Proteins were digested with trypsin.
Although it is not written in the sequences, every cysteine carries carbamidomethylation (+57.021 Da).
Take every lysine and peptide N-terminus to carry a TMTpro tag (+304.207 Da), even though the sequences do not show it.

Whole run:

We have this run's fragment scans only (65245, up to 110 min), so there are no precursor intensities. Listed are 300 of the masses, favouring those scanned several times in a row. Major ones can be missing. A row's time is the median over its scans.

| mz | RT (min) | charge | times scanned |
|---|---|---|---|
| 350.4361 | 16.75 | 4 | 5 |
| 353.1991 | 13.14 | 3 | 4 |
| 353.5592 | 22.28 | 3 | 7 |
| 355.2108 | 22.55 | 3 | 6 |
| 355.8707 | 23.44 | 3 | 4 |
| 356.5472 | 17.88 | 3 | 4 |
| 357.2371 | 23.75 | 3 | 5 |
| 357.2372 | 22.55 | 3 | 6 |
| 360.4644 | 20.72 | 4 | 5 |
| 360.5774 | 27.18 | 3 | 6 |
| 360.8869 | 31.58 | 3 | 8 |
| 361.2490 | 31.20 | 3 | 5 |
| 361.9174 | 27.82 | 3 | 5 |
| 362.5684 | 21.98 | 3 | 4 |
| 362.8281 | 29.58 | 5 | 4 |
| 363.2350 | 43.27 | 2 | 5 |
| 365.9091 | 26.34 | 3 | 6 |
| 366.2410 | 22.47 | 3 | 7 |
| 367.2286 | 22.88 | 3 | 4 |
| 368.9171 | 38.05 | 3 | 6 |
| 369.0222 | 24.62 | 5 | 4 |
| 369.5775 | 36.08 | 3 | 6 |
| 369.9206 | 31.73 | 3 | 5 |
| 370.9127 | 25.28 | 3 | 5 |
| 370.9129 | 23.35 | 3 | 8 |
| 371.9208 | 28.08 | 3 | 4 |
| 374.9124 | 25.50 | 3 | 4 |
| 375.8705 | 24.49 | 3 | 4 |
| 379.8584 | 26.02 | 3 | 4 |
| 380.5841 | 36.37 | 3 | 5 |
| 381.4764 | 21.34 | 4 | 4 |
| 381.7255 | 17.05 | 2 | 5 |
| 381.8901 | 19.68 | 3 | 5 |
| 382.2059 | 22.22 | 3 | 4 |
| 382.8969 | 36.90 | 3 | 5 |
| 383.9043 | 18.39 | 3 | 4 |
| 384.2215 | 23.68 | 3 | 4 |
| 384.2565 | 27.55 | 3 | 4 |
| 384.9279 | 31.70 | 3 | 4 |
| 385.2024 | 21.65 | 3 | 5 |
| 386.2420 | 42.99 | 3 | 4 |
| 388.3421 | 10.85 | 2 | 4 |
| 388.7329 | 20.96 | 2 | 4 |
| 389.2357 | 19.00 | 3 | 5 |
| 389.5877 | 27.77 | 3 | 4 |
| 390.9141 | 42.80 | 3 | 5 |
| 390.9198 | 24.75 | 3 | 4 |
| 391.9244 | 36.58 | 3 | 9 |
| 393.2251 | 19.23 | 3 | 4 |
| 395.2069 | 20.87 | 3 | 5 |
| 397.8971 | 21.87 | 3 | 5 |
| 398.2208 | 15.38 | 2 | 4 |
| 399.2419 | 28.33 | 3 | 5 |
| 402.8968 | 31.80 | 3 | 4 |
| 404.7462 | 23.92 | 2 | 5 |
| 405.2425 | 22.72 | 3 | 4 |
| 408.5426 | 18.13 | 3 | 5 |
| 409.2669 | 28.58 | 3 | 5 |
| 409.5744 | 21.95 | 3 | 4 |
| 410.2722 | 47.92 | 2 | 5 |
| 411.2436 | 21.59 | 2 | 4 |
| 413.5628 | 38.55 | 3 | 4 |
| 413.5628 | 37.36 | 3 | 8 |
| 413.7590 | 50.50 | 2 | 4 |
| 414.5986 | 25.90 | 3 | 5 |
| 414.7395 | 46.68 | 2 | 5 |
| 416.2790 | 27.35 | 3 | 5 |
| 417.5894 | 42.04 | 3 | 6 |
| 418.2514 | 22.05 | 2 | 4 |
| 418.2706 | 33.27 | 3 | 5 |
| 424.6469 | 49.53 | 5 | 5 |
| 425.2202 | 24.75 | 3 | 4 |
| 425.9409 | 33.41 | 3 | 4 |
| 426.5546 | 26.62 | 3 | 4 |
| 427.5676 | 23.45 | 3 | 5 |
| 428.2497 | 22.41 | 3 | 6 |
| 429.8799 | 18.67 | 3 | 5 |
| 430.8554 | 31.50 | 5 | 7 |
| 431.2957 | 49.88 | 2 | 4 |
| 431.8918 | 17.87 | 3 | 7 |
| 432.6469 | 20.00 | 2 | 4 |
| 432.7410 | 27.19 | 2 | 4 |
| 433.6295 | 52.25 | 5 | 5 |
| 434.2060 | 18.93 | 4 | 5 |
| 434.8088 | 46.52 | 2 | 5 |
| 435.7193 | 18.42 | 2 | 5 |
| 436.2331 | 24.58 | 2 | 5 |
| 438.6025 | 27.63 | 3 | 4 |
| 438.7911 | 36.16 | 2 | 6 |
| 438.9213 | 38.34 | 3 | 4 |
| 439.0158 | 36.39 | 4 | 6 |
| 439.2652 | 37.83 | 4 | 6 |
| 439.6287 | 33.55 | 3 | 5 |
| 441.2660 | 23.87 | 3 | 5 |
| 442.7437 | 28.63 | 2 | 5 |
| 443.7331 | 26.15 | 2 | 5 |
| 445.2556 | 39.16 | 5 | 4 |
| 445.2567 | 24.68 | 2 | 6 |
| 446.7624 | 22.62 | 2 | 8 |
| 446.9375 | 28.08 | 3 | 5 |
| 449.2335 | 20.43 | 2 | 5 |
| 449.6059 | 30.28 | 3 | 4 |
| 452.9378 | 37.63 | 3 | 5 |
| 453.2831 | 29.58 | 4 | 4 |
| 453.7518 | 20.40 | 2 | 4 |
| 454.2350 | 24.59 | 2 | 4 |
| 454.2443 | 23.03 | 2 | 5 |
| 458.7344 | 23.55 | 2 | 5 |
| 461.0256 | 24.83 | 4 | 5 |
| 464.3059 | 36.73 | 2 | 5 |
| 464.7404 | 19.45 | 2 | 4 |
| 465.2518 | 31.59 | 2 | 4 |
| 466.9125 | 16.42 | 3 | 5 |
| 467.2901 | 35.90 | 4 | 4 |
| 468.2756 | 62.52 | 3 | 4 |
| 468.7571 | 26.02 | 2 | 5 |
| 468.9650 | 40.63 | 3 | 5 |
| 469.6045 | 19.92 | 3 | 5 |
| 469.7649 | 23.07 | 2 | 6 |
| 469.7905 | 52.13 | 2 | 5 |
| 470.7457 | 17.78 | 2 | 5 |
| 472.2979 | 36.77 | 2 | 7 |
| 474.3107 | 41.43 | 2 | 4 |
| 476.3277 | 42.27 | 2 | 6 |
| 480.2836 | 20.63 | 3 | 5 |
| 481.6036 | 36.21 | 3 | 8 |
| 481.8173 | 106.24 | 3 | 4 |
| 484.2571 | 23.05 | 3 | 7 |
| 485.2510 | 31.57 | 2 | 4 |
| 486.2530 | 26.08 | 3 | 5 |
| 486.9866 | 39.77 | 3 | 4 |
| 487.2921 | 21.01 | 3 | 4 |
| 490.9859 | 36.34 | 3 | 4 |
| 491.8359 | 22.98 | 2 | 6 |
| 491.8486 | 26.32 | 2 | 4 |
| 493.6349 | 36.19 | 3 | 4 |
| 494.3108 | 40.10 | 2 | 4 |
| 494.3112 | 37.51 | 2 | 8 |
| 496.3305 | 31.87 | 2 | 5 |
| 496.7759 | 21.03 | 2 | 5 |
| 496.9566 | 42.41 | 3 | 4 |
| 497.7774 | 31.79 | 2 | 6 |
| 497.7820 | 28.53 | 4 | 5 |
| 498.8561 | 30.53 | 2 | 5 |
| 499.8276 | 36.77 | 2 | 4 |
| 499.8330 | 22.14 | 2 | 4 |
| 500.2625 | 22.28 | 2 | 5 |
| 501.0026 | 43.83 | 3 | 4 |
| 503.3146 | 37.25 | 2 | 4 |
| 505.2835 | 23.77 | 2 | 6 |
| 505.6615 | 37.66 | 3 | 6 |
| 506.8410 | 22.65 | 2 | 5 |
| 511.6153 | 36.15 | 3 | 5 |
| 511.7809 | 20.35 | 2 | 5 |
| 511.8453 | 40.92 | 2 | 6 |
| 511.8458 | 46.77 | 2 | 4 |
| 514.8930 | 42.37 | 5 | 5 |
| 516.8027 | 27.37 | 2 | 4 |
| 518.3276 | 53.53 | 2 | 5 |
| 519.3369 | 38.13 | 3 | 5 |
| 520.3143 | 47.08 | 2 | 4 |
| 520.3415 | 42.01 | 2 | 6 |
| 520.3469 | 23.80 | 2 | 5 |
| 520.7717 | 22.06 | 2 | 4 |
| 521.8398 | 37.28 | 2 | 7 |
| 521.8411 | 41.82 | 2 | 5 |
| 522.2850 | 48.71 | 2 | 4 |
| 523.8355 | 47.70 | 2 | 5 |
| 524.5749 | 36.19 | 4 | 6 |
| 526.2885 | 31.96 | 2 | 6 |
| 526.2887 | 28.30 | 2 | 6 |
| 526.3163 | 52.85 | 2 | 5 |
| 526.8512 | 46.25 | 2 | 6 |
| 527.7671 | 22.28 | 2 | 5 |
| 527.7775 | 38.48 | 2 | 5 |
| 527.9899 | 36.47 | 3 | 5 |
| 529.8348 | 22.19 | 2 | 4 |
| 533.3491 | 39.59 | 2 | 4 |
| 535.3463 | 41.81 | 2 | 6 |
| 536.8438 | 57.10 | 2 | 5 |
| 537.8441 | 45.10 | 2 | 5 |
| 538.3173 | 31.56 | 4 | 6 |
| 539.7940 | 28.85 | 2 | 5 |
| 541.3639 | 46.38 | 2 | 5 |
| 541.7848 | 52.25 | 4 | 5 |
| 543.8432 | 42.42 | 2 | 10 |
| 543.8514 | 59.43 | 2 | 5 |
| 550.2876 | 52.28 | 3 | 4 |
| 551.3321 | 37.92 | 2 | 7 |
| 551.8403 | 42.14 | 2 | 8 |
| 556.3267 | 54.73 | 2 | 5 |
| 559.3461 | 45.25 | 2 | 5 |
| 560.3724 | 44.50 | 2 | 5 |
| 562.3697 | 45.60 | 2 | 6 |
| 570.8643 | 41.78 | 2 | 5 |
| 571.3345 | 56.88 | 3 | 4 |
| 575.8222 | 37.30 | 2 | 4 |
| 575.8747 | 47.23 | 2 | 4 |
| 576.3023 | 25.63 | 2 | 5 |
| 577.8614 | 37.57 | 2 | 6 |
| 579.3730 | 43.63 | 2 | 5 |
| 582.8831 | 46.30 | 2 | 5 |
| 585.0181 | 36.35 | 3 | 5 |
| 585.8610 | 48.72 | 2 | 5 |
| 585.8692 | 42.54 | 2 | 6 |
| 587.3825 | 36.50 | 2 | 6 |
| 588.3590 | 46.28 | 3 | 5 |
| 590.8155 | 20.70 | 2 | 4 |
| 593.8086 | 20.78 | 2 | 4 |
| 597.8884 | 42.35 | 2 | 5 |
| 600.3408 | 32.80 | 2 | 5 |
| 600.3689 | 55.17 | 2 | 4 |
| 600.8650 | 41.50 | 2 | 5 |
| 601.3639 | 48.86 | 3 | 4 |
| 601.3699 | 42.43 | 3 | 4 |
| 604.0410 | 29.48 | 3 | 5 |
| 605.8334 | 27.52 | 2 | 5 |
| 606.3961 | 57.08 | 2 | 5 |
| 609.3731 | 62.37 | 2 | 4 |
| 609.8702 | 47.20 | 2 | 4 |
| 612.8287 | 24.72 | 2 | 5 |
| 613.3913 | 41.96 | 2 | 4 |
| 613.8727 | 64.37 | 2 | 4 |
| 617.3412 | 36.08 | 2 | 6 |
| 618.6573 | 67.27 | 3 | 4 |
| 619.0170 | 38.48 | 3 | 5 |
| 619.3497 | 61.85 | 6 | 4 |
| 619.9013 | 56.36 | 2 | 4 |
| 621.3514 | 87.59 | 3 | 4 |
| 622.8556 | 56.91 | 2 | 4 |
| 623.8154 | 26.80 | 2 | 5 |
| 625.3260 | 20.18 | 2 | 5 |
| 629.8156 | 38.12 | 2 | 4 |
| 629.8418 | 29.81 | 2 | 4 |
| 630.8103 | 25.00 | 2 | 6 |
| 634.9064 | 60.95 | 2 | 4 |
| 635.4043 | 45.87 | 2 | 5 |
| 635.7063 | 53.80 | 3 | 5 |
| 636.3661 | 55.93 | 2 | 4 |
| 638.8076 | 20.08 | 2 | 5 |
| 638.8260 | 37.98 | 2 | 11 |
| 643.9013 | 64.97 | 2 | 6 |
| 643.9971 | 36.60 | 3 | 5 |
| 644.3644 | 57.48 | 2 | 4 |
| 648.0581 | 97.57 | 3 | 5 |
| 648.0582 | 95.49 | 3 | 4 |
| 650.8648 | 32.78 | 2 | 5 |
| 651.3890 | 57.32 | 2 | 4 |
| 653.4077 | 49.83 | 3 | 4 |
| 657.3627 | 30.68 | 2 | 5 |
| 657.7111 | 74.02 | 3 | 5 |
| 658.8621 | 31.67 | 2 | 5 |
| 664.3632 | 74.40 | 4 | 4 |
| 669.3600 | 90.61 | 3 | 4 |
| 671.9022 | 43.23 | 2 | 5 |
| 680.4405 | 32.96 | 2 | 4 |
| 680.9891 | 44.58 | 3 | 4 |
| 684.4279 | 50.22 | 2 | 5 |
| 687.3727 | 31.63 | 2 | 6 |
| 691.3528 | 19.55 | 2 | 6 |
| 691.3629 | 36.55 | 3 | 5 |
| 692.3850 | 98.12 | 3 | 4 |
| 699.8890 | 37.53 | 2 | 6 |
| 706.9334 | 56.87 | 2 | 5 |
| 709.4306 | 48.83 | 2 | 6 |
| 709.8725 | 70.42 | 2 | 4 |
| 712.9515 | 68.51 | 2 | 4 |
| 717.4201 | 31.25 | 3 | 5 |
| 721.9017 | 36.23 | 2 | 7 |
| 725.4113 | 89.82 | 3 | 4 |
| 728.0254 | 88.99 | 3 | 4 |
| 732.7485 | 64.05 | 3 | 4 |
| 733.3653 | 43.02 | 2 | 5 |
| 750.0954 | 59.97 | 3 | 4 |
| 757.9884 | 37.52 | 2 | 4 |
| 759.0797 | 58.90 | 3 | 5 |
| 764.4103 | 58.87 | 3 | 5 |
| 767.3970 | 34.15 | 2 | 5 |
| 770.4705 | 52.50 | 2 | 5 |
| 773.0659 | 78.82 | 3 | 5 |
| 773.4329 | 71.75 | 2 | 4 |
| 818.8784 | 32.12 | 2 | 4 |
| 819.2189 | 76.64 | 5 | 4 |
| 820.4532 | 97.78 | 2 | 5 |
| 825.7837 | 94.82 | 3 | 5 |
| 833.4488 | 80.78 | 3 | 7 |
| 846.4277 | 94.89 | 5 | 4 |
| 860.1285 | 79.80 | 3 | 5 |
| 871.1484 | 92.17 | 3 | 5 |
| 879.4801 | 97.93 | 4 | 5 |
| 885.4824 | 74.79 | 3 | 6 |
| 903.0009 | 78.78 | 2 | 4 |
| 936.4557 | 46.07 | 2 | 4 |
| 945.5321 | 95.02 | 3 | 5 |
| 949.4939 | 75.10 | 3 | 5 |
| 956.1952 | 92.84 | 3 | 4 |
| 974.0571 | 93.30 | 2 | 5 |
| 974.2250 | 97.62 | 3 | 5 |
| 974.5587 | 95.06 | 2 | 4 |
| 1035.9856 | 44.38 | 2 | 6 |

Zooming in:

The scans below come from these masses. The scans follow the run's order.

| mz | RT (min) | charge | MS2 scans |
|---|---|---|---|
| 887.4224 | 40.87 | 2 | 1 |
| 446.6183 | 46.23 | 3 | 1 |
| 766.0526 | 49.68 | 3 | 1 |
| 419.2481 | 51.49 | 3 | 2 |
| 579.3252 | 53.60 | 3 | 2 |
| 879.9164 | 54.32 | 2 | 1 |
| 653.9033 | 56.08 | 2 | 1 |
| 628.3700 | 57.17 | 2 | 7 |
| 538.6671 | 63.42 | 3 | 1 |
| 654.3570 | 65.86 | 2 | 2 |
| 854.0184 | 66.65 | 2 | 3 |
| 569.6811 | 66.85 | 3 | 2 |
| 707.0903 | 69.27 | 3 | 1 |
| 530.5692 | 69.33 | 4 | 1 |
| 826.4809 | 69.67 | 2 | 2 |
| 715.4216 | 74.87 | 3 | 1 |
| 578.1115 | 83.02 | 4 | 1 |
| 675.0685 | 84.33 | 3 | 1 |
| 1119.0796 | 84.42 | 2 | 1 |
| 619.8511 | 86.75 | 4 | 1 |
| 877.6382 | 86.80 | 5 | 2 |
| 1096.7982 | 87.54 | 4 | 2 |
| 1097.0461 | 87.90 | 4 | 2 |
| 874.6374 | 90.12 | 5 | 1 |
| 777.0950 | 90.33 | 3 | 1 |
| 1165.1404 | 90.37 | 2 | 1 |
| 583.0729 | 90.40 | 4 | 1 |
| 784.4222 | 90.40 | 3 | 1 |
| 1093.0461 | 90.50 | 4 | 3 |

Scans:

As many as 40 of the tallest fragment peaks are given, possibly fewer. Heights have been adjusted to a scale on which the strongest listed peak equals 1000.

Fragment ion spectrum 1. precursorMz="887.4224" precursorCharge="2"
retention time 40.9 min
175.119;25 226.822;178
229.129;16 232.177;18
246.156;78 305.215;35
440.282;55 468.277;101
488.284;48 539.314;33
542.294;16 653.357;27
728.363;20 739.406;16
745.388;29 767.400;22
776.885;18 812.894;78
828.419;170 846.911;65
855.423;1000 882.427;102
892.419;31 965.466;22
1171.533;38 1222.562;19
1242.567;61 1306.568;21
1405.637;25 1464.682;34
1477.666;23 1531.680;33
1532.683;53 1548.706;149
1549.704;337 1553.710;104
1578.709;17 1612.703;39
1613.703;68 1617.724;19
Peptide call: YANNDM(ox)QELEAR (99%)
Labelled peaks: 175.119 is y1; 229.129 is y2-17; 246.156 is y2; 305.215 is whole tag; 440.282 is a1; 468.277 is b1; 488.284 is y4; 539.314 is b2; 653.357 is b3; 728.363 is y6-17; 739.406 is a4; 745.388 is y6; 767.400 is b4; 828.419 is y7-64; 855.423 is precursor-64^2; 882.427 is b5; 892.419 is y7; 965.466 is b6-64; 1171.533 is y10-64; 1222.562 is b8-64; 1242.567 is y11-64; 1306.568 is y11; 1464.682 is b10-64

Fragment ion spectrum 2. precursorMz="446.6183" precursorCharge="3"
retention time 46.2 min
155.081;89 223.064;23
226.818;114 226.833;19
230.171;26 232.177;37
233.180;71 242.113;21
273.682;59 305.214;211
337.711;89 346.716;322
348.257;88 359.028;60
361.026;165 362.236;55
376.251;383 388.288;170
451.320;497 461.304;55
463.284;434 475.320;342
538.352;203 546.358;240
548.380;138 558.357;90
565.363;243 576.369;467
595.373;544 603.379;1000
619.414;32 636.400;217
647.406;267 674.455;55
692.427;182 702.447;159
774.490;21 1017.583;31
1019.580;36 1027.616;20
Peptide call: AVAGVANK (99%)
Labelled peaks: 305.214 is whole tag; 348.257 is a1; 376.251 is b1; 451.320 is y1; 475.320 is b2; 546.358 is b3; 565.363 is y2; 603.379 is b4; 636.400 is y3; 674.455 is a5; 702.447 is b5

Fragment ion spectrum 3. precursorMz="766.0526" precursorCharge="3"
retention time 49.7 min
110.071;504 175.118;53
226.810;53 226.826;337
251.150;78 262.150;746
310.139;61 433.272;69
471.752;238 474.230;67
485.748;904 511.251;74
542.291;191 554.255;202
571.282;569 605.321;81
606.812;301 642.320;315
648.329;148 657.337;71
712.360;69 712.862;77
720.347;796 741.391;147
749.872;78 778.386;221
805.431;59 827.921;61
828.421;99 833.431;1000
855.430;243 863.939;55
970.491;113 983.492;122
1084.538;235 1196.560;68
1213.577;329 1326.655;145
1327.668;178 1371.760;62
Peptide call: QGDDLHIETQNVAPPDSR (99%)
Labelled peaks: 110.071 is Imm-H; 175.118 is y1; 251.150 is int LH; 262.150 is y2; 310.139 is int PPD; 433.272 is b1; 474.230 is y4; 485.748 is b6^2; 542.291 is b7^2; 554.255 is y5-17; 571.282 is y5; 605.321 is b3; 606.812 is b8^2; 642.320 is y6; 648.329 is b9-18^2; 657.337 is b9^2; 712.360 is b10-18^2; 712.862 is b10-18^2 isotope; 720.347 is b4; 741.391 is y7; 778.386 is b11^2; 805.431 is a5; 827.921 is b12^2; 828.421 is b12^2 isotope; 833.431 is b5; 855.430 is y8; 970.491 is b6; 983.492 is y9; 1084.538 is y10; 1196.560 is y11-17; 1213.577 is y11; 1326.655 is y12; 1327.668 is y12 isotope

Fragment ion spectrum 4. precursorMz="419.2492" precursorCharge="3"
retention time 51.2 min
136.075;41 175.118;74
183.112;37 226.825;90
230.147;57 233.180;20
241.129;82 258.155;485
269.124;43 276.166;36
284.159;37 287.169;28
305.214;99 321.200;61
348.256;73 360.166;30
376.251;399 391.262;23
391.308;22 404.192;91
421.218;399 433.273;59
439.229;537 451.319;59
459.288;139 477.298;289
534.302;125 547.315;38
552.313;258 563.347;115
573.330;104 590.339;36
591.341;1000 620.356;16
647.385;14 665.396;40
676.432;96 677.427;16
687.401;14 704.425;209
Peptide call: ATNLLYTR (99%)
Labelled peaks: 136.075 is Imm-Y; 175.118 is y1; 258.155 is y2-18; 276.166 is y2; 305.214 is whole tag; 348.256 is a1; 376.251 is b1; 421.218 is y3-18; 439.229 is y3; 459.288 is b2-18; 477.298 is b2; 534.302 is y4-18; 552.313 is y4; 563.347 is a3; 573.330 is b3-18; 591.341 is b3; 647.385 is y5-18; 665.396 is y5; 676.432 is a4; 687.401 is b4-17; 704.425 is b4

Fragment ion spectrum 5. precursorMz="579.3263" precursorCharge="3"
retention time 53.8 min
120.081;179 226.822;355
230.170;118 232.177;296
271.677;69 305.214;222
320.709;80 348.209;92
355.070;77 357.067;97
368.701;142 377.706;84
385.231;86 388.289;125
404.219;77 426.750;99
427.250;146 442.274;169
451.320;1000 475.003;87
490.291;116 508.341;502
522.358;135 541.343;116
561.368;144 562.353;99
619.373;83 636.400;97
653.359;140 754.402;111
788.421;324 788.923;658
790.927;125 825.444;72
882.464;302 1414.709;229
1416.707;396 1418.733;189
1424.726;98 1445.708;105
Peptide call: GQYTAGFAQGK (99%)
Labelled peaks: 120.081 is Imm-F; 305.214 is whole tag; 451.320 is y1; 490.291 is b2; 508.341 is y2; 619.373 is y3-17; 636.400 is y3; 653.359 is b3; 754.402 is b4; 825.444 is b5; 882.464 is b6

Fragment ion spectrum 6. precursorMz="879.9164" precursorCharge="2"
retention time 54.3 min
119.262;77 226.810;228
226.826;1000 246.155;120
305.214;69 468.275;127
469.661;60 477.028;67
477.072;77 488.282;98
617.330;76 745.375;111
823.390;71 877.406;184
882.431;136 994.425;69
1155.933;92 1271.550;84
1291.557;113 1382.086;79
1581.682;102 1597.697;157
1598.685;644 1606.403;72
Relative to scan 1, the neutral mass is about 15.01 Da lighter. Recurring here: that scan's b1, b5, y2 and y4. Shifted by that mass: that scan's y7 to 877.406, y11 to 1291.557.
Peptide call: YANNDMQ(deam)ELEAR (80%)
Labelled peaks: 246.155 is y2; 305.214 is whole tag; 468.275 is b1; 488.282 is y4; 617.330 is y5; 877.406 is y7; 882.431 is b5; 1271.550 is b8; 1291.557 is y11

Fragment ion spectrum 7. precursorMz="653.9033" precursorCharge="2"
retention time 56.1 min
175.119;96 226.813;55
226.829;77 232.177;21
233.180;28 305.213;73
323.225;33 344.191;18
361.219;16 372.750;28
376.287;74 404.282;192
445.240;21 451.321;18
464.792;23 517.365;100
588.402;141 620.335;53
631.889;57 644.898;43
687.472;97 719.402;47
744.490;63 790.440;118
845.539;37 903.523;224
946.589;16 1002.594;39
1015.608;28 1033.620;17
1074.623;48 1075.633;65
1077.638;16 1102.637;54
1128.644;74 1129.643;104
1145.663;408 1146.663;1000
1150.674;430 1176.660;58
Peptide call: VIAVGTTSVR (99%)
Labelled peaks: 175.119 is y1; 305.213 is whole tag; 344.191 is y3-17; 361.219 is y3; 376.287 is a1; 404.282 is b1; 445.240 is y4-17; 517.365 is b2; 588.402 is b3; 620.335 is y6; 644.898 is precursor-18^2; 687.472 is b4; 719.402 is y7; 744.490 is b5; 790.440 is y8; 845.539 is b6; 903.523 is y9; 946.589 is b7; 1015.608 is b8-18; 1033.620 is b8

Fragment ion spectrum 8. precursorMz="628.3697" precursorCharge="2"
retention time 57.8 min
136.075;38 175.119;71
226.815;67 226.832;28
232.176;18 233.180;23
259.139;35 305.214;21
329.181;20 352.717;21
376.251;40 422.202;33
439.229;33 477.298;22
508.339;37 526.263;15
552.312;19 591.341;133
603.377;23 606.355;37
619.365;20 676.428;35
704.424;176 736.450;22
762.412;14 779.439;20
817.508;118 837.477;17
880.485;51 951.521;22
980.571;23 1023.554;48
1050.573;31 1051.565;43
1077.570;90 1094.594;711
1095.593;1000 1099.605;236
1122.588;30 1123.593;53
Same neutral mass as scan 4, in a different charge state, but 7 min later. Shared peaks include that scan's b1, b2, b3, b4, y1, y3 and y4.
Peptide call: ATNLLYTR (99%)
Labelled peaks: 136.075 is Imm-Y; 175.119 is y1; 259.139 is y2-17; 305.214 is whole tag; 329.181 is int TNL; 376.251 is b1; 422.202 is y3-17; 439.229 is y3; 477.298 is b2; 552.312 is y4; 591.341 is b3; 619.365 is precursor-18^2; 676.428 is a4; 704.424 is b4; 762.412 is y6-17; 779.439 is y6; 817.508 is b5; 880.485 is y7; 980.571 is b6

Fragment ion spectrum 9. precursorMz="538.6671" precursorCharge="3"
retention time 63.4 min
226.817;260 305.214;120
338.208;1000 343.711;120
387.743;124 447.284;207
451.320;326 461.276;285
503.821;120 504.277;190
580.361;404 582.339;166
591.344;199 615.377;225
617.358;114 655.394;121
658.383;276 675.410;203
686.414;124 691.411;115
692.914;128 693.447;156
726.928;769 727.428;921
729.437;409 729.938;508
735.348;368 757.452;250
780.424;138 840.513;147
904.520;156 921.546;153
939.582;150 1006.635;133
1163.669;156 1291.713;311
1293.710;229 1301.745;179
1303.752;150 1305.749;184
Peptide call: RVDVFIEK (99%)
Labelled peaks: 305.214 is whole tag; 338.208 is b3^2; 387.743 is b4^2; 451.320 is y1; 461.276 is b5^2; 580.361 is y2; 582.339 is b7^2; 658.383 is b3-17; 675.410 is b3; 693.447 is y3; 757.452 is b4-17; 840.513 is y4; 904.520 is b5-17; 921.546 is b5; 939.582 is y5; 1163.669 is b7
Looks chimeric with: EADDVYISELR (3+, m/z 538.62): 504.277 is y4; 617.358 is y5; 735.348 is b4; 780.424 is y6

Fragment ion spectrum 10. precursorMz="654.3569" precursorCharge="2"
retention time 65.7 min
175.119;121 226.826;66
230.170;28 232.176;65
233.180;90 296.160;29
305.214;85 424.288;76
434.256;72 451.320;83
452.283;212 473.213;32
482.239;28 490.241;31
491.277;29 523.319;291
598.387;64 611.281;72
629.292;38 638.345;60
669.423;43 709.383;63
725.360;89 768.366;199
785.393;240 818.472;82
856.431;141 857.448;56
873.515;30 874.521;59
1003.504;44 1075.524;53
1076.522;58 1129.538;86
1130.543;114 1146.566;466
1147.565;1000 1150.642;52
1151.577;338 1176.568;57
Peptide call: FAPPTWER (99%)
Labelled peaks: 175.119 is y1; 296.160 is int PPT; 305.214 is whole tag; 424.288 is a1; 452.283 is b1; 473.213 is y3-17; 482.239 is int PPTW; 490.241 is y3; 523.319 is b2; 611.281 is int PPTWE; 768.366 is y6-17; 785.393 is y6; 818.472 is b5; 856.431 is y7

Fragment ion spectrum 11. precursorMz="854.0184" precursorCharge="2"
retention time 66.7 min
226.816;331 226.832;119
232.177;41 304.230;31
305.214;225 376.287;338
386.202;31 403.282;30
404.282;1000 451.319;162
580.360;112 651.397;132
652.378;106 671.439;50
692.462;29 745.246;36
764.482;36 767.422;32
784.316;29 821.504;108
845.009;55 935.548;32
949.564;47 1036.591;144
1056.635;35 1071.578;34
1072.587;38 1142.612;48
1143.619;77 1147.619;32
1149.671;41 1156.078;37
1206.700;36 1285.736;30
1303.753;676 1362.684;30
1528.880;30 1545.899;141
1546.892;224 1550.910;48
Peptide call: VPGISQGLAEK (99%)
Labelled peaks: 305.214 is whole tag; 376.287 is a1; 386.202 is int GISQ; 404.282 is b1; 451.319 is y1; 580.360 is y2; 651.397 is y3; 652.378 is y10^2; 671.439 is b4; 764.482 is y4; 821.504 is y5; 845.009 is precursor-18^2; 949.564 is y6; 1036.591 is y7; 1056.635 is b8; 1149.671 is y8; 1206.700 is y9; 1285.736 is y10-18; 1303.753 is y10

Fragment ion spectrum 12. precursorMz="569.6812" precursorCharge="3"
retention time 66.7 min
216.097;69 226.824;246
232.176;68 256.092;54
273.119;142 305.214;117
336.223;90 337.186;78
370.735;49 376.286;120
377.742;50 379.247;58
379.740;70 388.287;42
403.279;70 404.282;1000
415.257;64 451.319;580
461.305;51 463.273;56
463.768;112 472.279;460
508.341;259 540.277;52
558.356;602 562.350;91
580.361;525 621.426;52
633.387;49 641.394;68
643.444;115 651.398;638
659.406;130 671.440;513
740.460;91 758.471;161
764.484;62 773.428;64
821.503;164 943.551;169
The same neutral mass as scan 11, in a different charge state and at about the same time. The peaks in common include that scan's b1, b4, y1, y2, y3, y4 and y5.
Peptide call: VPGISQGLAEK (99%)
Labelled peaks: 216.097 is int SQ; 273.119 is int SQG; 305.214 is whole tag; 376.286 is a1; 404.282 is b1; 451.319 is y1; 540.277 is int PGISQG; 558.356 is b3; 562.350 is y2-18; 580.361 is y2; 633.387 is y3-18; 643.444 is a4; 651.398 is y3; 671.440 is b4; 740.460 is b5-18; 758.471 is b5; 764.484 is y4; 821.503 is y5; 943.551 is b7

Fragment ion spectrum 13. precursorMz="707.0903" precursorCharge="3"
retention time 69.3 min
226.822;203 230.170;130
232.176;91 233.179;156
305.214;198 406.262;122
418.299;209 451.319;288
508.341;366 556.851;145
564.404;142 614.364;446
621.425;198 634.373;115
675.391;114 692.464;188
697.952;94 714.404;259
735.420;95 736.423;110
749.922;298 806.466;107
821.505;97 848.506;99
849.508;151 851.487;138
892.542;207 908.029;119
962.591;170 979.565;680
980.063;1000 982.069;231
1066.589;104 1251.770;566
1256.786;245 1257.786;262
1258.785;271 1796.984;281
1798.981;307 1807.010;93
Peptide call: IFKDDAEALGK (99%)
Labelled peaks: 305.214 is whole tag; 418.299 is b1; 451.319 is y1; 508.341 is y2; 556.851 is b4^2; 614.364 is b5^2; 621.425 is y3; 692.464 is y4; 714.404 is b7^2; 749.922 is b8^2; 806.466 is b9^2; 821.505 is y5; 851.487 is y10^2; 892.542 is y6

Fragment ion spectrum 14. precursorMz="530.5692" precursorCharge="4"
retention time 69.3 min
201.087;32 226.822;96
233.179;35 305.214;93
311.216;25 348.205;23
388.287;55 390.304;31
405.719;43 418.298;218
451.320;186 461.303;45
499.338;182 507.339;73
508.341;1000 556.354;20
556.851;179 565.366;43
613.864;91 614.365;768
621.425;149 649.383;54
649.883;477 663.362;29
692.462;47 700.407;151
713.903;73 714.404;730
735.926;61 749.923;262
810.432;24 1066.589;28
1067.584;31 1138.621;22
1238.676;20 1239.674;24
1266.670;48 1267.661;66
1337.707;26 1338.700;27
The same neutral mass as scan 13, in a different charge state and at about the same time. Recurring here: scan 13's b4^2, b5^2, b7^2, b8^2, y1, y2, y3 and y4.
Peptide call: IFKDDAEALGK (99%)
Labelled peaks: 201.087 is int AE; 305.214 is whole tag; 311.216 is y3^2; 390.304 is a1; 418.298 is b1; 451.320 is y1; 499.338 is b3^2; 508.341 is y2; 556.851 is b4^2; 565.366 is b2; 614.365 is b5^2; 621.425 is y3; 649.883 is b6^2; 663.362 is int KDD; 692.462 is y4; 714.404 is b7^2; 749.923 is b8^2; 810.432 is int FKDD

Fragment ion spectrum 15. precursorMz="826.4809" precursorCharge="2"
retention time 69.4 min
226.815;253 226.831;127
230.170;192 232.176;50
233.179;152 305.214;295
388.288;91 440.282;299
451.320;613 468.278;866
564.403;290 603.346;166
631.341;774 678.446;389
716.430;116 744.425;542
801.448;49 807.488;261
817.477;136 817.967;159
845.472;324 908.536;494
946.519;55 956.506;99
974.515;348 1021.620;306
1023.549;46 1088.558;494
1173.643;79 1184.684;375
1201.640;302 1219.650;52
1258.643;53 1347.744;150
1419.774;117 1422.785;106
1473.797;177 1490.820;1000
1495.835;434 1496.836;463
Peptide call: YYLTENLK (99%)
Labelled peaks: 305.214 is whole tag; 440.282 is a1; 451.320 is y1; 468.278 is b1; 564.403 is y2; 603.346 is a2; 631.341 is b2; 678.446 is y3; 716.430 is a3; 744.425 is b3; 807.488 is y4; 817.477 is precursor-18^2; 817.967 is precursor-17^2; 845.472 is b4; 908.536 is y5; 946.519 is a5; 956.506 is b5-18; 974.515 is b5; 1021.620 is y6; 1088.558 is b6; 1173.643 is a7; 1184.684 is y7; 1201.640 is b7

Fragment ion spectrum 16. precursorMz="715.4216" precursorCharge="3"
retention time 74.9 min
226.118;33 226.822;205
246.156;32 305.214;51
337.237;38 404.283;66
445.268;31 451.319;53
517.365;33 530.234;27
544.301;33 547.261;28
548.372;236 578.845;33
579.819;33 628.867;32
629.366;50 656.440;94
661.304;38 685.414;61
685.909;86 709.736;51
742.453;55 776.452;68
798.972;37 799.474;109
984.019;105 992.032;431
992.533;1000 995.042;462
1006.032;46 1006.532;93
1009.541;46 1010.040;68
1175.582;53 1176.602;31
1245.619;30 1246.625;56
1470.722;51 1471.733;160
Peptide call: LGTAEIESALVAHPK (60%)
Labelled peaks: 305.214 is whole tag; 451.319 is y1; 548.372 is y2; 709.736 is precursor-17^3; 776.452 is b5

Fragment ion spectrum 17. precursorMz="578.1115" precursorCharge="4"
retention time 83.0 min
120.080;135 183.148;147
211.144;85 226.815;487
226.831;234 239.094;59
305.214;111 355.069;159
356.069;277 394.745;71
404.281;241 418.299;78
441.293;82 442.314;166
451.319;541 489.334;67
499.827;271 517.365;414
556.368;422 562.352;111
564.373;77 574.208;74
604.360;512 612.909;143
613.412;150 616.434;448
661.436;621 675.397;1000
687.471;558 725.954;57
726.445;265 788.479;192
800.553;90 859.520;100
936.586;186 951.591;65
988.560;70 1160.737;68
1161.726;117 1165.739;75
Peptide call: LADAIAEPLLDKK (99%)
Labelled peaks: 183.148 is int PL-28; 211.144 is int PL; 305.214 is whole tag; 418.299 is b1; 441.293 is y6^3; 442.314 is y2^2; 451.319 is y1; 489.334 is b2; 499.827 is y3^2; 556.368 is y4^2; 604.360 is b3; 612.909 is y5^2; 613.412 is y5^2 isotope; 661.436 is y6^2; 675.397 is b4; 725.954 is y7^2; 788.479 is b5; 859.520 is b6; 988.560 is b7

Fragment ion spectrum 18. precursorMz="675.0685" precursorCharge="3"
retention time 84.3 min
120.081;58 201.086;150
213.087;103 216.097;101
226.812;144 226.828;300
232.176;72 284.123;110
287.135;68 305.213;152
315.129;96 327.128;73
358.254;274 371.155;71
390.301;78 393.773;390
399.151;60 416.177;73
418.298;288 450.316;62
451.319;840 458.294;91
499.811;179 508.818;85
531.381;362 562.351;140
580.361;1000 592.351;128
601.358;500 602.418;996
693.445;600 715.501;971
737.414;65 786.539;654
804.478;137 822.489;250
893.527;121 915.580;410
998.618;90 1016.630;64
Peptide call: ILALAETNAELEK (99%)
Labelled peaks: 201.086 is int AE; 216.097 is int TN; 287.135 is int TNA; 305.213 is whole tag; 315.129 is int NAE; 390.301 is a1; 416.177 is int AETN; 418.298 is b1; 451.319 is y1; 531.381 is b2; 562.351 is y2-18; 580.361 is y2; 602.418 is b3; 693.445 is y3; 715.501 is b4; 786.539 is b5; 804.478 is y4-18; 822.489 is y4; 893.527 is y5; 915.580 is b6; 998.618 is b7-18; 1016.630 is b7

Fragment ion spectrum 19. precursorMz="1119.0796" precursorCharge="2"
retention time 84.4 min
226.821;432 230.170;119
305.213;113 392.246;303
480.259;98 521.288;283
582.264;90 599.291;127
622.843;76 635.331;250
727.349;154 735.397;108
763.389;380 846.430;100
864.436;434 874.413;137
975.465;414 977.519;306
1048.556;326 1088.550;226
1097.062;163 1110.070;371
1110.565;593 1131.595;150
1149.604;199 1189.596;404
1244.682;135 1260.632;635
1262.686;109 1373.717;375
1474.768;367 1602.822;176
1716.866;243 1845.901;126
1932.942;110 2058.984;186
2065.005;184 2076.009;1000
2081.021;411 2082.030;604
Peptide call: SENQTLATITFQNYFR (99%)
Labelled peaks: 305.213 is whole tag; 392.246 is b1; 521.288 is b2; 582.264 is y4-17; 599.291 is y4; 635.331 is b3; 727.349 is y5; 735.397 is a4; 763.389 is b4; 846.430 is b5-18; 864.436 is b5; 874.413 is y6; 975.465 is y7; 977.519 is b6; 1048.556 is b7; 1088.550 is y8; 1110.070 is precursor-18^2; 1110.565 is precursor-17^2; 1131.595 is b8-18; 1149.604 is b8; 1189.596 is y9; 1244.682 is b9-18; 1260.632 is y10; 1262.686 is b9; 1373.717 is y11; 1474.768 is y12; 1602.822 is y13; 1716.866 is y14; 1845.901 is y15

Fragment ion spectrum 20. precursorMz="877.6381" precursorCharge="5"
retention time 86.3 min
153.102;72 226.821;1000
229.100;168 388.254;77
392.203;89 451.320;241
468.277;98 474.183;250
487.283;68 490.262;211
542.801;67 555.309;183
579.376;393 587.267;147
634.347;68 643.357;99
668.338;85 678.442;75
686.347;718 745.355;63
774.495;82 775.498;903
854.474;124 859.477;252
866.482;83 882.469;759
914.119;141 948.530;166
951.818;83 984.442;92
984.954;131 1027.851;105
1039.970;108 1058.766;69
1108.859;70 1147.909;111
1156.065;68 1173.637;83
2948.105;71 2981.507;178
Peptide call: YSMPVPMMNIINGGEHADNNVDIQEFM(ox)IQPVGAK (35%); YSMPVPMM(ox)NIINGGEHADNNVDIQEFMIQPVGAK (15%); YSMPVPM(ox)MNIINGGEHADNNVDIQEFMIQPVGAK (10%)
Labelled peaks, assuming the first: 229.100 is int MP; 388.254 is y5^2; 451.320 is y1; 468.277 is b1; 474.183 is int PMMN; 555.309 is b2; 579.376 is y3; 587.267 is int PMMNI; 668.338 is b3-18; 678.442 is y4; 686.347 is b3; 775.498 is y5; 854.474 is a5; 882.469 is b5

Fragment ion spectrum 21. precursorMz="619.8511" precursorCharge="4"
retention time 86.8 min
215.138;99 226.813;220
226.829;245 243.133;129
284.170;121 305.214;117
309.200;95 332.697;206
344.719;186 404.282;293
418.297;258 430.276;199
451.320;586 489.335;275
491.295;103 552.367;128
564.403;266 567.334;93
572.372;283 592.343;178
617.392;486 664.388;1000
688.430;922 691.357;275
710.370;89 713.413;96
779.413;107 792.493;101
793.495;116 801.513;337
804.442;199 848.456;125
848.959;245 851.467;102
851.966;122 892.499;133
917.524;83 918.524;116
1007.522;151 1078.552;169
Peptide call: IAQAIIELNQADLDPHALAR (99%)
Labelled peaks: 215.138 is int IE-28; 243.133 is int IE; 284.170 is y5^2; 305.214 is whole tag; 332.697 is y6^2; 418.297 is b1; 430.276 is y4; 489.335 is b2; 567.334 is y5; 617.392 is b3; 664.388 is y6; 688.430 is b4; 779.413 is y7; 801.513 is b5; 892.499 is y8; 1007.522 is y9; 1078.552 is y10

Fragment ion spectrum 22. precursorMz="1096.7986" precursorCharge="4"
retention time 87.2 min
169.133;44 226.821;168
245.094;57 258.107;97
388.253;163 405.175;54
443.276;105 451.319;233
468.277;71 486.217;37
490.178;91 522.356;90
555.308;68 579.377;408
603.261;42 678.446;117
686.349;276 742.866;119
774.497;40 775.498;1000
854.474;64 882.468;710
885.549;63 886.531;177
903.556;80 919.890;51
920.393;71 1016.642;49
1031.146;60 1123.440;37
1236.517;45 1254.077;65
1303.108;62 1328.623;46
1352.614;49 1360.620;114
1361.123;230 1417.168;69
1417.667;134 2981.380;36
Peptide call: YSMPVPMM(ox)NIINGGEHADNNVDIQEFMIQPVGAK (45%); YSMPVPM(ox)MNIINGGEHADNNVDIQEFMIQPVGAK (40%)
Labelled peaks, assuming the first: 258.107 is int QE; 388.253 is y5^2; 405.175 is int QEF; 451.319 is y1; 468.277 is b1; 486.217 is int DIQE; 490.178 is int PMM(ox)N; 522.356 is y2; 555.308 is b2; 579.377 is y3; 603.261 is int PMM(ox)NI; 678.446 is y4; 686.349 is b3; 775.498 is y5; 854.474 is a5; 882.468 is b5; 886.531 is y6-17; 903.556 is y6; 1016.642 is y7; 1303.108 is b21^2; 1360.620 is b22^2; 1361.123 is b22^2 isotope; 1417.168 is b23^2; 1417.667 is b23^2 isotope

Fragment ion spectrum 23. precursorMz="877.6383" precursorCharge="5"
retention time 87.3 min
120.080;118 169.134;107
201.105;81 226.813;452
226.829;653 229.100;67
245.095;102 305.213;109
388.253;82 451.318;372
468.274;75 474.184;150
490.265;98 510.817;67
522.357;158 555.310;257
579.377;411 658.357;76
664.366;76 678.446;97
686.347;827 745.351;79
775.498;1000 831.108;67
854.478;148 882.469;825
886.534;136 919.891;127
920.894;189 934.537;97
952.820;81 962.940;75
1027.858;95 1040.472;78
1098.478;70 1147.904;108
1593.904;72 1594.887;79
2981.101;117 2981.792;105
Peptide call: YSMPVPMMNIINGGEHADNNVDIQEFM(ox)IQPVGAK (40%); YSMPVPMM(ox)NIINGGEHADNNVDIQEFMIQPVGAK (25%); YSMPVPM(ox)MNIINGGEHADNNVDIQEFMIQPVGAK (25%)
Labelled peaks, assuming the first: 120.080 is Imm-F; 201.105 is int MP-28; 229.100 is int MP; 305.213 is whole tag; 388.253 is y5^2; 451.318 is y1; 468.274 is b1; 474.184 is int PMMN; 522.357 is y2; 555.310 is b2; 579.377 is y3; 658.357 is a3; 678.446 is y4; 686.347 is b3; 775.498 is y5; 854.478 is a5; 882.469 is b5; 886.534 is y6-17

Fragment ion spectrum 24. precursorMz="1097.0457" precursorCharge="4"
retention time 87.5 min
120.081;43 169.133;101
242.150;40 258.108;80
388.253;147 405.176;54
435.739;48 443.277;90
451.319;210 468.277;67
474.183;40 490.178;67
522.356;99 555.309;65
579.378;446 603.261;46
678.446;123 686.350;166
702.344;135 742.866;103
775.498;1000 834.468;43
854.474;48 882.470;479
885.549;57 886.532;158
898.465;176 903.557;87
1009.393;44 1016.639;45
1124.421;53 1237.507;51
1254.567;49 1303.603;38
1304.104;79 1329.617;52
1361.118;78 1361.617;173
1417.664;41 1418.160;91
Peptide call: YSMPVPMM(ox)NIIN(deam)GGEHADNNVDIQEFMIQPVGAK (30%); YSMPVPM(ox)MNIIN(deam)GGEHADNNVDIQEFMIQPVGAK (25%); YSM(ox)PVPMMNIIN(deam)GGEHADNNVDIQEFMIQPVGAK (15%); YSMPVPM(ox)MNIINGGEHADN(deam)NVDIQEFMIQPVGAK (5%)
Labelled peaks, assuming the first: 120.081 is Imm-F; 242.150 is int IQ; 258.108 is int QE; 388.253 is y5^2; 405.176 is int QEF; 451.319 is y1; 468.277 is b1; 490.178 is int PMM(ox)N; 522.356 is y2; 555.309 is b2; 579.378 is y3; 603.261 is int PMM(ox)NI; 678.446 is y4; 686.350 is b3; 775.498 is y5; 854.474 is a5; 882.470 is b5; 886.532 is y6-17; 903.557 is y6; 1016.639 is y7; 1303.603 is b21^2; 1304.104 is b21^2 isotope; 1361.118 is b22^2; 1361.617 is b22^2 isotope; 1417.664 is b23^2; 1418.160 is b23^2 isotope

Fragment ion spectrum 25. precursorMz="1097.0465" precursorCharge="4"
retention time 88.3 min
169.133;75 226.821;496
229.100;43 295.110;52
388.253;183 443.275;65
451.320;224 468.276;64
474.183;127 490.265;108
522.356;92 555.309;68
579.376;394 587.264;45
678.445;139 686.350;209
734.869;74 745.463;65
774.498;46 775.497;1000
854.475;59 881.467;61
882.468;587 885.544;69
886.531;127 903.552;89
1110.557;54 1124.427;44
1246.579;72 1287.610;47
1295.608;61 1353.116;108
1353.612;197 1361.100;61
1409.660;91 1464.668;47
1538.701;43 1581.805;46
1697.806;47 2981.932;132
Peptide call: YSMPVPMMNIIN(deam)GGEHADNNVDIQEFM(ox)IQPVGAK (55%); YSMPVPMMNIINGGEHADN(deam)NVDIQEFM(ox)IQPVGAK (15%); YSMPVPMMNIINGGEHADNN(deam)VDIQEFM(ox)IQPVGAK (10%)
Labelled peaks, assuming the first: 229.100 is int MP; 295.110 is int FM(ox); 388.253 is y5^2; 451.320 is y1; 468.276 is b1; 474.183 is int PMMN; 522.356 is y2; 555.309 is b2; 579.376 is y3; 587.264 is int PMMNI; 678.445 is y4; 686.350 is b3; 775.497 is y5; 854.475 is a5; 882.468 is b5; 886.531 is y6-17; 903.552 is y6; 1110.557 is b7; 1295.608 is b21^2; 1353.116 is b22^2; 1353.612 is b22^2 isotope; 1409.660 is b23^2; 1464.668 is b24-18^2; 1581.805 is b11

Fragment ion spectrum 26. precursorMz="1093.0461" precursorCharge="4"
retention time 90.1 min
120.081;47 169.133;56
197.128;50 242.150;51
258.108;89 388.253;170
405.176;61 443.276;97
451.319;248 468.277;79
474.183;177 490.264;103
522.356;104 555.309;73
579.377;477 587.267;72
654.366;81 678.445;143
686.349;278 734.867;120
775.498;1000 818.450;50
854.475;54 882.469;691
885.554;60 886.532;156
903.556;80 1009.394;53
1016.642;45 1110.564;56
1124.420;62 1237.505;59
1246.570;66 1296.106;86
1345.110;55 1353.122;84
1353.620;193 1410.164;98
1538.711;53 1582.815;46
Peptide call: YSMPVPMMNIIN(deam)GGEHADNNVDIQEFMIQPVGAK (55%); YSMPVPMMNIINGGEHADN(deam)NVDIQEFMIQPVGAK (10%); YSMPVPMMNIINGGEHADNN(deam)VDIQEFMIQPVGAK (10%)
Labelled peaks, assuming the first: 120.081 is Imm-F; 169.133 is int PV-28; 197.128 is int PV; 242.150 is int IQ; 258.108 is int QE; 388.253 is y5^2; 405.176 is int QEF; 451.319 is y1; 468.277 is b1; 474.183 is int PMMN; 522.356 is y2; 555.309 is b2; 579.377 is y3; 587.267 is int PMMNI; 678.445 is y4; 686.349 is b3; 775.498 is y5; 854.475 is a5; 882.469 is b5; 886.532 is y6-17; 903.556 is y6; 1016.642 is y7; 1110.564 is b7; 1353.122 is b22^2; 1353.620 is b22^2 isotope

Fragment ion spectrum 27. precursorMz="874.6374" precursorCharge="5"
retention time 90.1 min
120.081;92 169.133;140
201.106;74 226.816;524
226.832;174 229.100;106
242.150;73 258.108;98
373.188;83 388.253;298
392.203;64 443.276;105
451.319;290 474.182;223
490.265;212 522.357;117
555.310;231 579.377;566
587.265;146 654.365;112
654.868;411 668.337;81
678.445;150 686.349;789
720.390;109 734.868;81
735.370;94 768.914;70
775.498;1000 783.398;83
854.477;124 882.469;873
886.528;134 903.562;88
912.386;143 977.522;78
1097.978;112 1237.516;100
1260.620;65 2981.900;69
Peptide call: YSMPVPMMNIIN(deam)GGEHADNNVDIQEFMIQPVGAK (60%); YSMPVPMMNIINGGEHADN(deam)NVDIQEFMIQPVGAK (10%); YSMPVPMMNIINGGEHADNN(deam)VDIQEFMIQPVGAK (10%)
Labelled peaks, assuming the first: 120.081 is Imm-F; 201.106 is int MP-28; 229.100 is int MP; 242.150 is int IQ; 258.108 is int QE; 373.188 is int MIQ; 388.253 is y5^2; 451.319 is y1; 474.182 is int PMMN; 522.357 is y2; 555.310 is b2; 579.377 is y3; 587.265 is int PMMNI; 668.337 is b3-18; 678.445 is y4; 686.349 is b3; 775.498 is y5; 783.398 is b4; 854.477 is a5; 882.469 is b5; 886.528 is y6-17; 903.562 is y6

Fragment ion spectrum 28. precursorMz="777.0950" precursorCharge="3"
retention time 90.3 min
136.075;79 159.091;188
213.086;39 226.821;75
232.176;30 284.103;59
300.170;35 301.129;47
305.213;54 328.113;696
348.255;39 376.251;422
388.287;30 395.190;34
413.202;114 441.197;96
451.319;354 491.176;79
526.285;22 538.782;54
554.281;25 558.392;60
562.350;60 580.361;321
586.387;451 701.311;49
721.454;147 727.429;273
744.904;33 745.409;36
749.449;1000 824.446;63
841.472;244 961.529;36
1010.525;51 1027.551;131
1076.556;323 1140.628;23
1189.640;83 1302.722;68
Peptide call: APLYPDDILWNFEK (99%)
Labelled peaks: 136.075 is Imm-Y; 159.091 is Imm-W; 213.086 is int PD; 300.170 is int LW; 301.129 is int WN; 305.213 is whole tag; 328.113 is int PDD; 348.255 is a1; 376.251 is b1; 441.197 is int PDDI; 451.319 is y1; 491.176 is int YPDD; 554.281 is int PDDIL; 558.392 is a3; 562.350 is y2-18; 580.361 is y2; 586.387 is b3; 701.311 is int PLYPDD; 721.454 is a4; 727.429 is y3; 749.449 is b4; 824.446 is y4-17; 841.472 is y4; 961.529 is b6; 1010.525 is y5-17; 1027.551 is y5; 1076.556 is b7; 1140.628 is y6; 1189.640 is b8; 1302.722 is b9

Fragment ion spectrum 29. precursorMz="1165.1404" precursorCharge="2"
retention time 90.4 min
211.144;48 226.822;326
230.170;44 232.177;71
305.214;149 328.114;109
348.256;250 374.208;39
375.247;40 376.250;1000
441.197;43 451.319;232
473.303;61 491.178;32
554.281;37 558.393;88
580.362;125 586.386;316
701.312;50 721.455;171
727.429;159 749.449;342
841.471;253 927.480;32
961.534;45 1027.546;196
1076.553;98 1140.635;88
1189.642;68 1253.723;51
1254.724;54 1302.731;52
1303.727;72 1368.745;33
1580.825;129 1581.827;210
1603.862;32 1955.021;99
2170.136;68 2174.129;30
The same neutral mass as scan 28, at another charge and at about the same time. Recurring here: scan 28's b8, b9, y1, y2, y3, y4, y5 and y6.
Peptide call: APLYPDDILWNFEK (99%)
Labelled peaks: 211.144 is int PL; 305.214 is whole tag; 328.114 is int PDD; 348.256 is a1; 374.208 is int PLY; 376.250 is b1; 441.197 is int PDDI; 451.319 is y1; 473.303 is b2; 491.178 is int YPDD; 554.281 is int PDDIL; 558.393 is a3; 580.362 is y2; 586.386 is b3; 701.312 is int PLYPDD; 721.455 is a4; 727.429 is y3; 749.449 is b4; 841.471 is y4; 961.534 is b6; 1027.546 is y5; 1076.553 is b7; 1140.635 is y6; 1189.642 is b8; 1253.723 is y7; 1254.724 is y7 isotope; 1302.731 is b9; 1303.727 is b9 isotope; 1368.745 is y8; 1580.825 is y10; 1581.827 is y10 isotope

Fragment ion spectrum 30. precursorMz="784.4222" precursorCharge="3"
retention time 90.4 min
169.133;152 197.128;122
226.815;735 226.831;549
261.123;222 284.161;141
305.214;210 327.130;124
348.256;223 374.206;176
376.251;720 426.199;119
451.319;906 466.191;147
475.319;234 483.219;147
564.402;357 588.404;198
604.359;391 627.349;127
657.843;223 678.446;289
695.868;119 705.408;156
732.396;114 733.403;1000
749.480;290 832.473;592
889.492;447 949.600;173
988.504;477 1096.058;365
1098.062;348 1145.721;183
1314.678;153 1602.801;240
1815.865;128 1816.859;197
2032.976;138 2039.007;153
Peptide call: no reliable match

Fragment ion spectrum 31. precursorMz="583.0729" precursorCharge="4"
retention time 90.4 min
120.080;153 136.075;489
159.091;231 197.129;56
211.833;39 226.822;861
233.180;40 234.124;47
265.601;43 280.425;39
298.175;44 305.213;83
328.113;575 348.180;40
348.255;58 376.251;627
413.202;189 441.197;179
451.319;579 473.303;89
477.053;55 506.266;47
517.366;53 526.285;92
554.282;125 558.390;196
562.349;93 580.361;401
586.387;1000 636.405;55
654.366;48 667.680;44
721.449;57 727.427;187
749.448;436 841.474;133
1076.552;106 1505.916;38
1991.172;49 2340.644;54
Same neutral mass as scan 28, at another charge and at about the same time. Recurring here: scan 28's b1, b3, b4, b7, y1, y2, y3 and y4.
Peptide call: APLYPDDILWNFEK (99%)
Labelled peaks: 120.080 is Imm-F; 136.075 is Imm-Y; 159.091 is Imm-W; 305.213 is whole tag; 328.113 is int PDD; 348.255 is a1; 376.251 is b1; 441.197 is int PDDI; 451.319 is y1; 473.303 is b2; 554.282 is int PDDIL; 558.390 is a3; 562.349 is y2-18; 580.361 is y2; 586.387 is b3; 727.427 is y3; 749.448 is b4; 841.474 is y4; 1076.552 is b7

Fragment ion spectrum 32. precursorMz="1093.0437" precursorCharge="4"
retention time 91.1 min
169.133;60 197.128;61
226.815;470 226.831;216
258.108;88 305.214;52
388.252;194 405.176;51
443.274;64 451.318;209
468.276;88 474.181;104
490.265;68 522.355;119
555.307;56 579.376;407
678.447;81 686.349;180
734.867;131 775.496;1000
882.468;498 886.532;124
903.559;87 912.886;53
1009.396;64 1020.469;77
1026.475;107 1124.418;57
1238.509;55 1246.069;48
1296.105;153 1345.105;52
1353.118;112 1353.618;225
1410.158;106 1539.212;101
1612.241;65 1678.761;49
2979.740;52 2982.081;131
Peptide call: YSMPVPMMNIIN(deam)GGEHADNNVDIQEFMIQPVGAK (60%); YSMPVPMMNIINGGEHADNN(deam)VDIQEFMIQPVGAK (10%); YSMPVPMMNIINGGEHADN(deam)NVDIQEFMIQPVGAK (10%)
Labelled peaks, assuming the first: 169.133 is int PV-28; 197.128 is int PV; 258.108 is int QE; 305.214 is whole tag; 388.252 is y5^2; 405.176 is int QEF; 451.318 is y1; 468.276 is b1; 474.181 is int PMMN; 522.355 is y2; 555.307 is b2; 579.376 is y3; 678.447 is y4; 686.349 is b3; 775.496 is y5; 882.468 is b5; 886.532 is y6-17; 903.559 is y6; 1246.069 is b20^2; 1353.118 is b22^2; 1353.618 is b22^2 isotope

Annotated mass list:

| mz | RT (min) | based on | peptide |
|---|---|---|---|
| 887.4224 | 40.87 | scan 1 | YANNDM(ox)QELEAR |
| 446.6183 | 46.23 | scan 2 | AVAGVANK |
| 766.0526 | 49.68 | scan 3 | QGDDLHIETQNVAPPDSR |
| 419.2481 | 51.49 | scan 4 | ATNLLYTR |
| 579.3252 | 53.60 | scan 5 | GQYTAGFAQGK |
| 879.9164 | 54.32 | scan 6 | YANNDMQ(deam)ELEAR (uncertain) |
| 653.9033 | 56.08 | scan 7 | VIAVGTTSVR |
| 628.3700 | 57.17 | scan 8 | ATNLLYTR |
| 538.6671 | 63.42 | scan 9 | RVDVFIEK |
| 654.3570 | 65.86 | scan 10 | FAPPTWER |
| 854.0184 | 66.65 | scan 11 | VPGISQGLAEK |
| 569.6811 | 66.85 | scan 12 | VPGISQGLAEK |
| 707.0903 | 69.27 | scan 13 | IFKDDAEALGK |
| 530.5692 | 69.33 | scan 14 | IFKDDAEALGK |
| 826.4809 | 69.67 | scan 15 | YYLTENLK |
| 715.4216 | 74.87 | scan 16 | LGTAEIESALVAHPK (uncertain) |
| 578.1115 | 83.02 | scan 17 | LADAIAEPLLDKK |
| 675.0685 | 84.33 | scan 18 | ILALAETNAELEK |
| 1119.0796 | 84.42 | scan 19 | SENQTLATITFQNYFR |
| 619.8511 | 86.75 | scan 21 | IAQAIIELNQADLDPHALAR |
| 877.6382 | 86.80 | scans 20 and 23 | YSMPVPMMNIINGGEHADNNVDIQEFM(ox)IQPVGAK (site uncertain) |
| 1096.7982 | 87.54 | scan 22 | YSMPVPMM(ox)NIINGGEHADNNVDIQEFMIQPVGAK (site uncertain) |
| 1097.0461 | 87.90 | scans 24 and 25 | YSMPVPMMNIIN(deam)GGEHADNNVDIQEFM(ox)IQPVGAK (uncertain) |
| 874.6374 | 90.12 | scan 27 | YSMPVPMMNIIN(deam)GGEHADNNVDIQEFMIQPVGAK (uncertain) |
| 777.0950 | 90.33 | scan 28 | APLYPDDILWNFEK |
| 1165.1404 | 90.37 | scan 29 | APLYPDDILWNFEK |
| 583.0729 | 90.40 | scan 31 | APLYPDDILWNFEK |
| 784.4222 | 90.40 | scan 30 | unknown |
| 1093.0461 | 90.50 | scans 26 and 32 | YSMPVPMMNIIN(deam)GGEHADNNVDIQEFMIQPVGAK (uncertain) |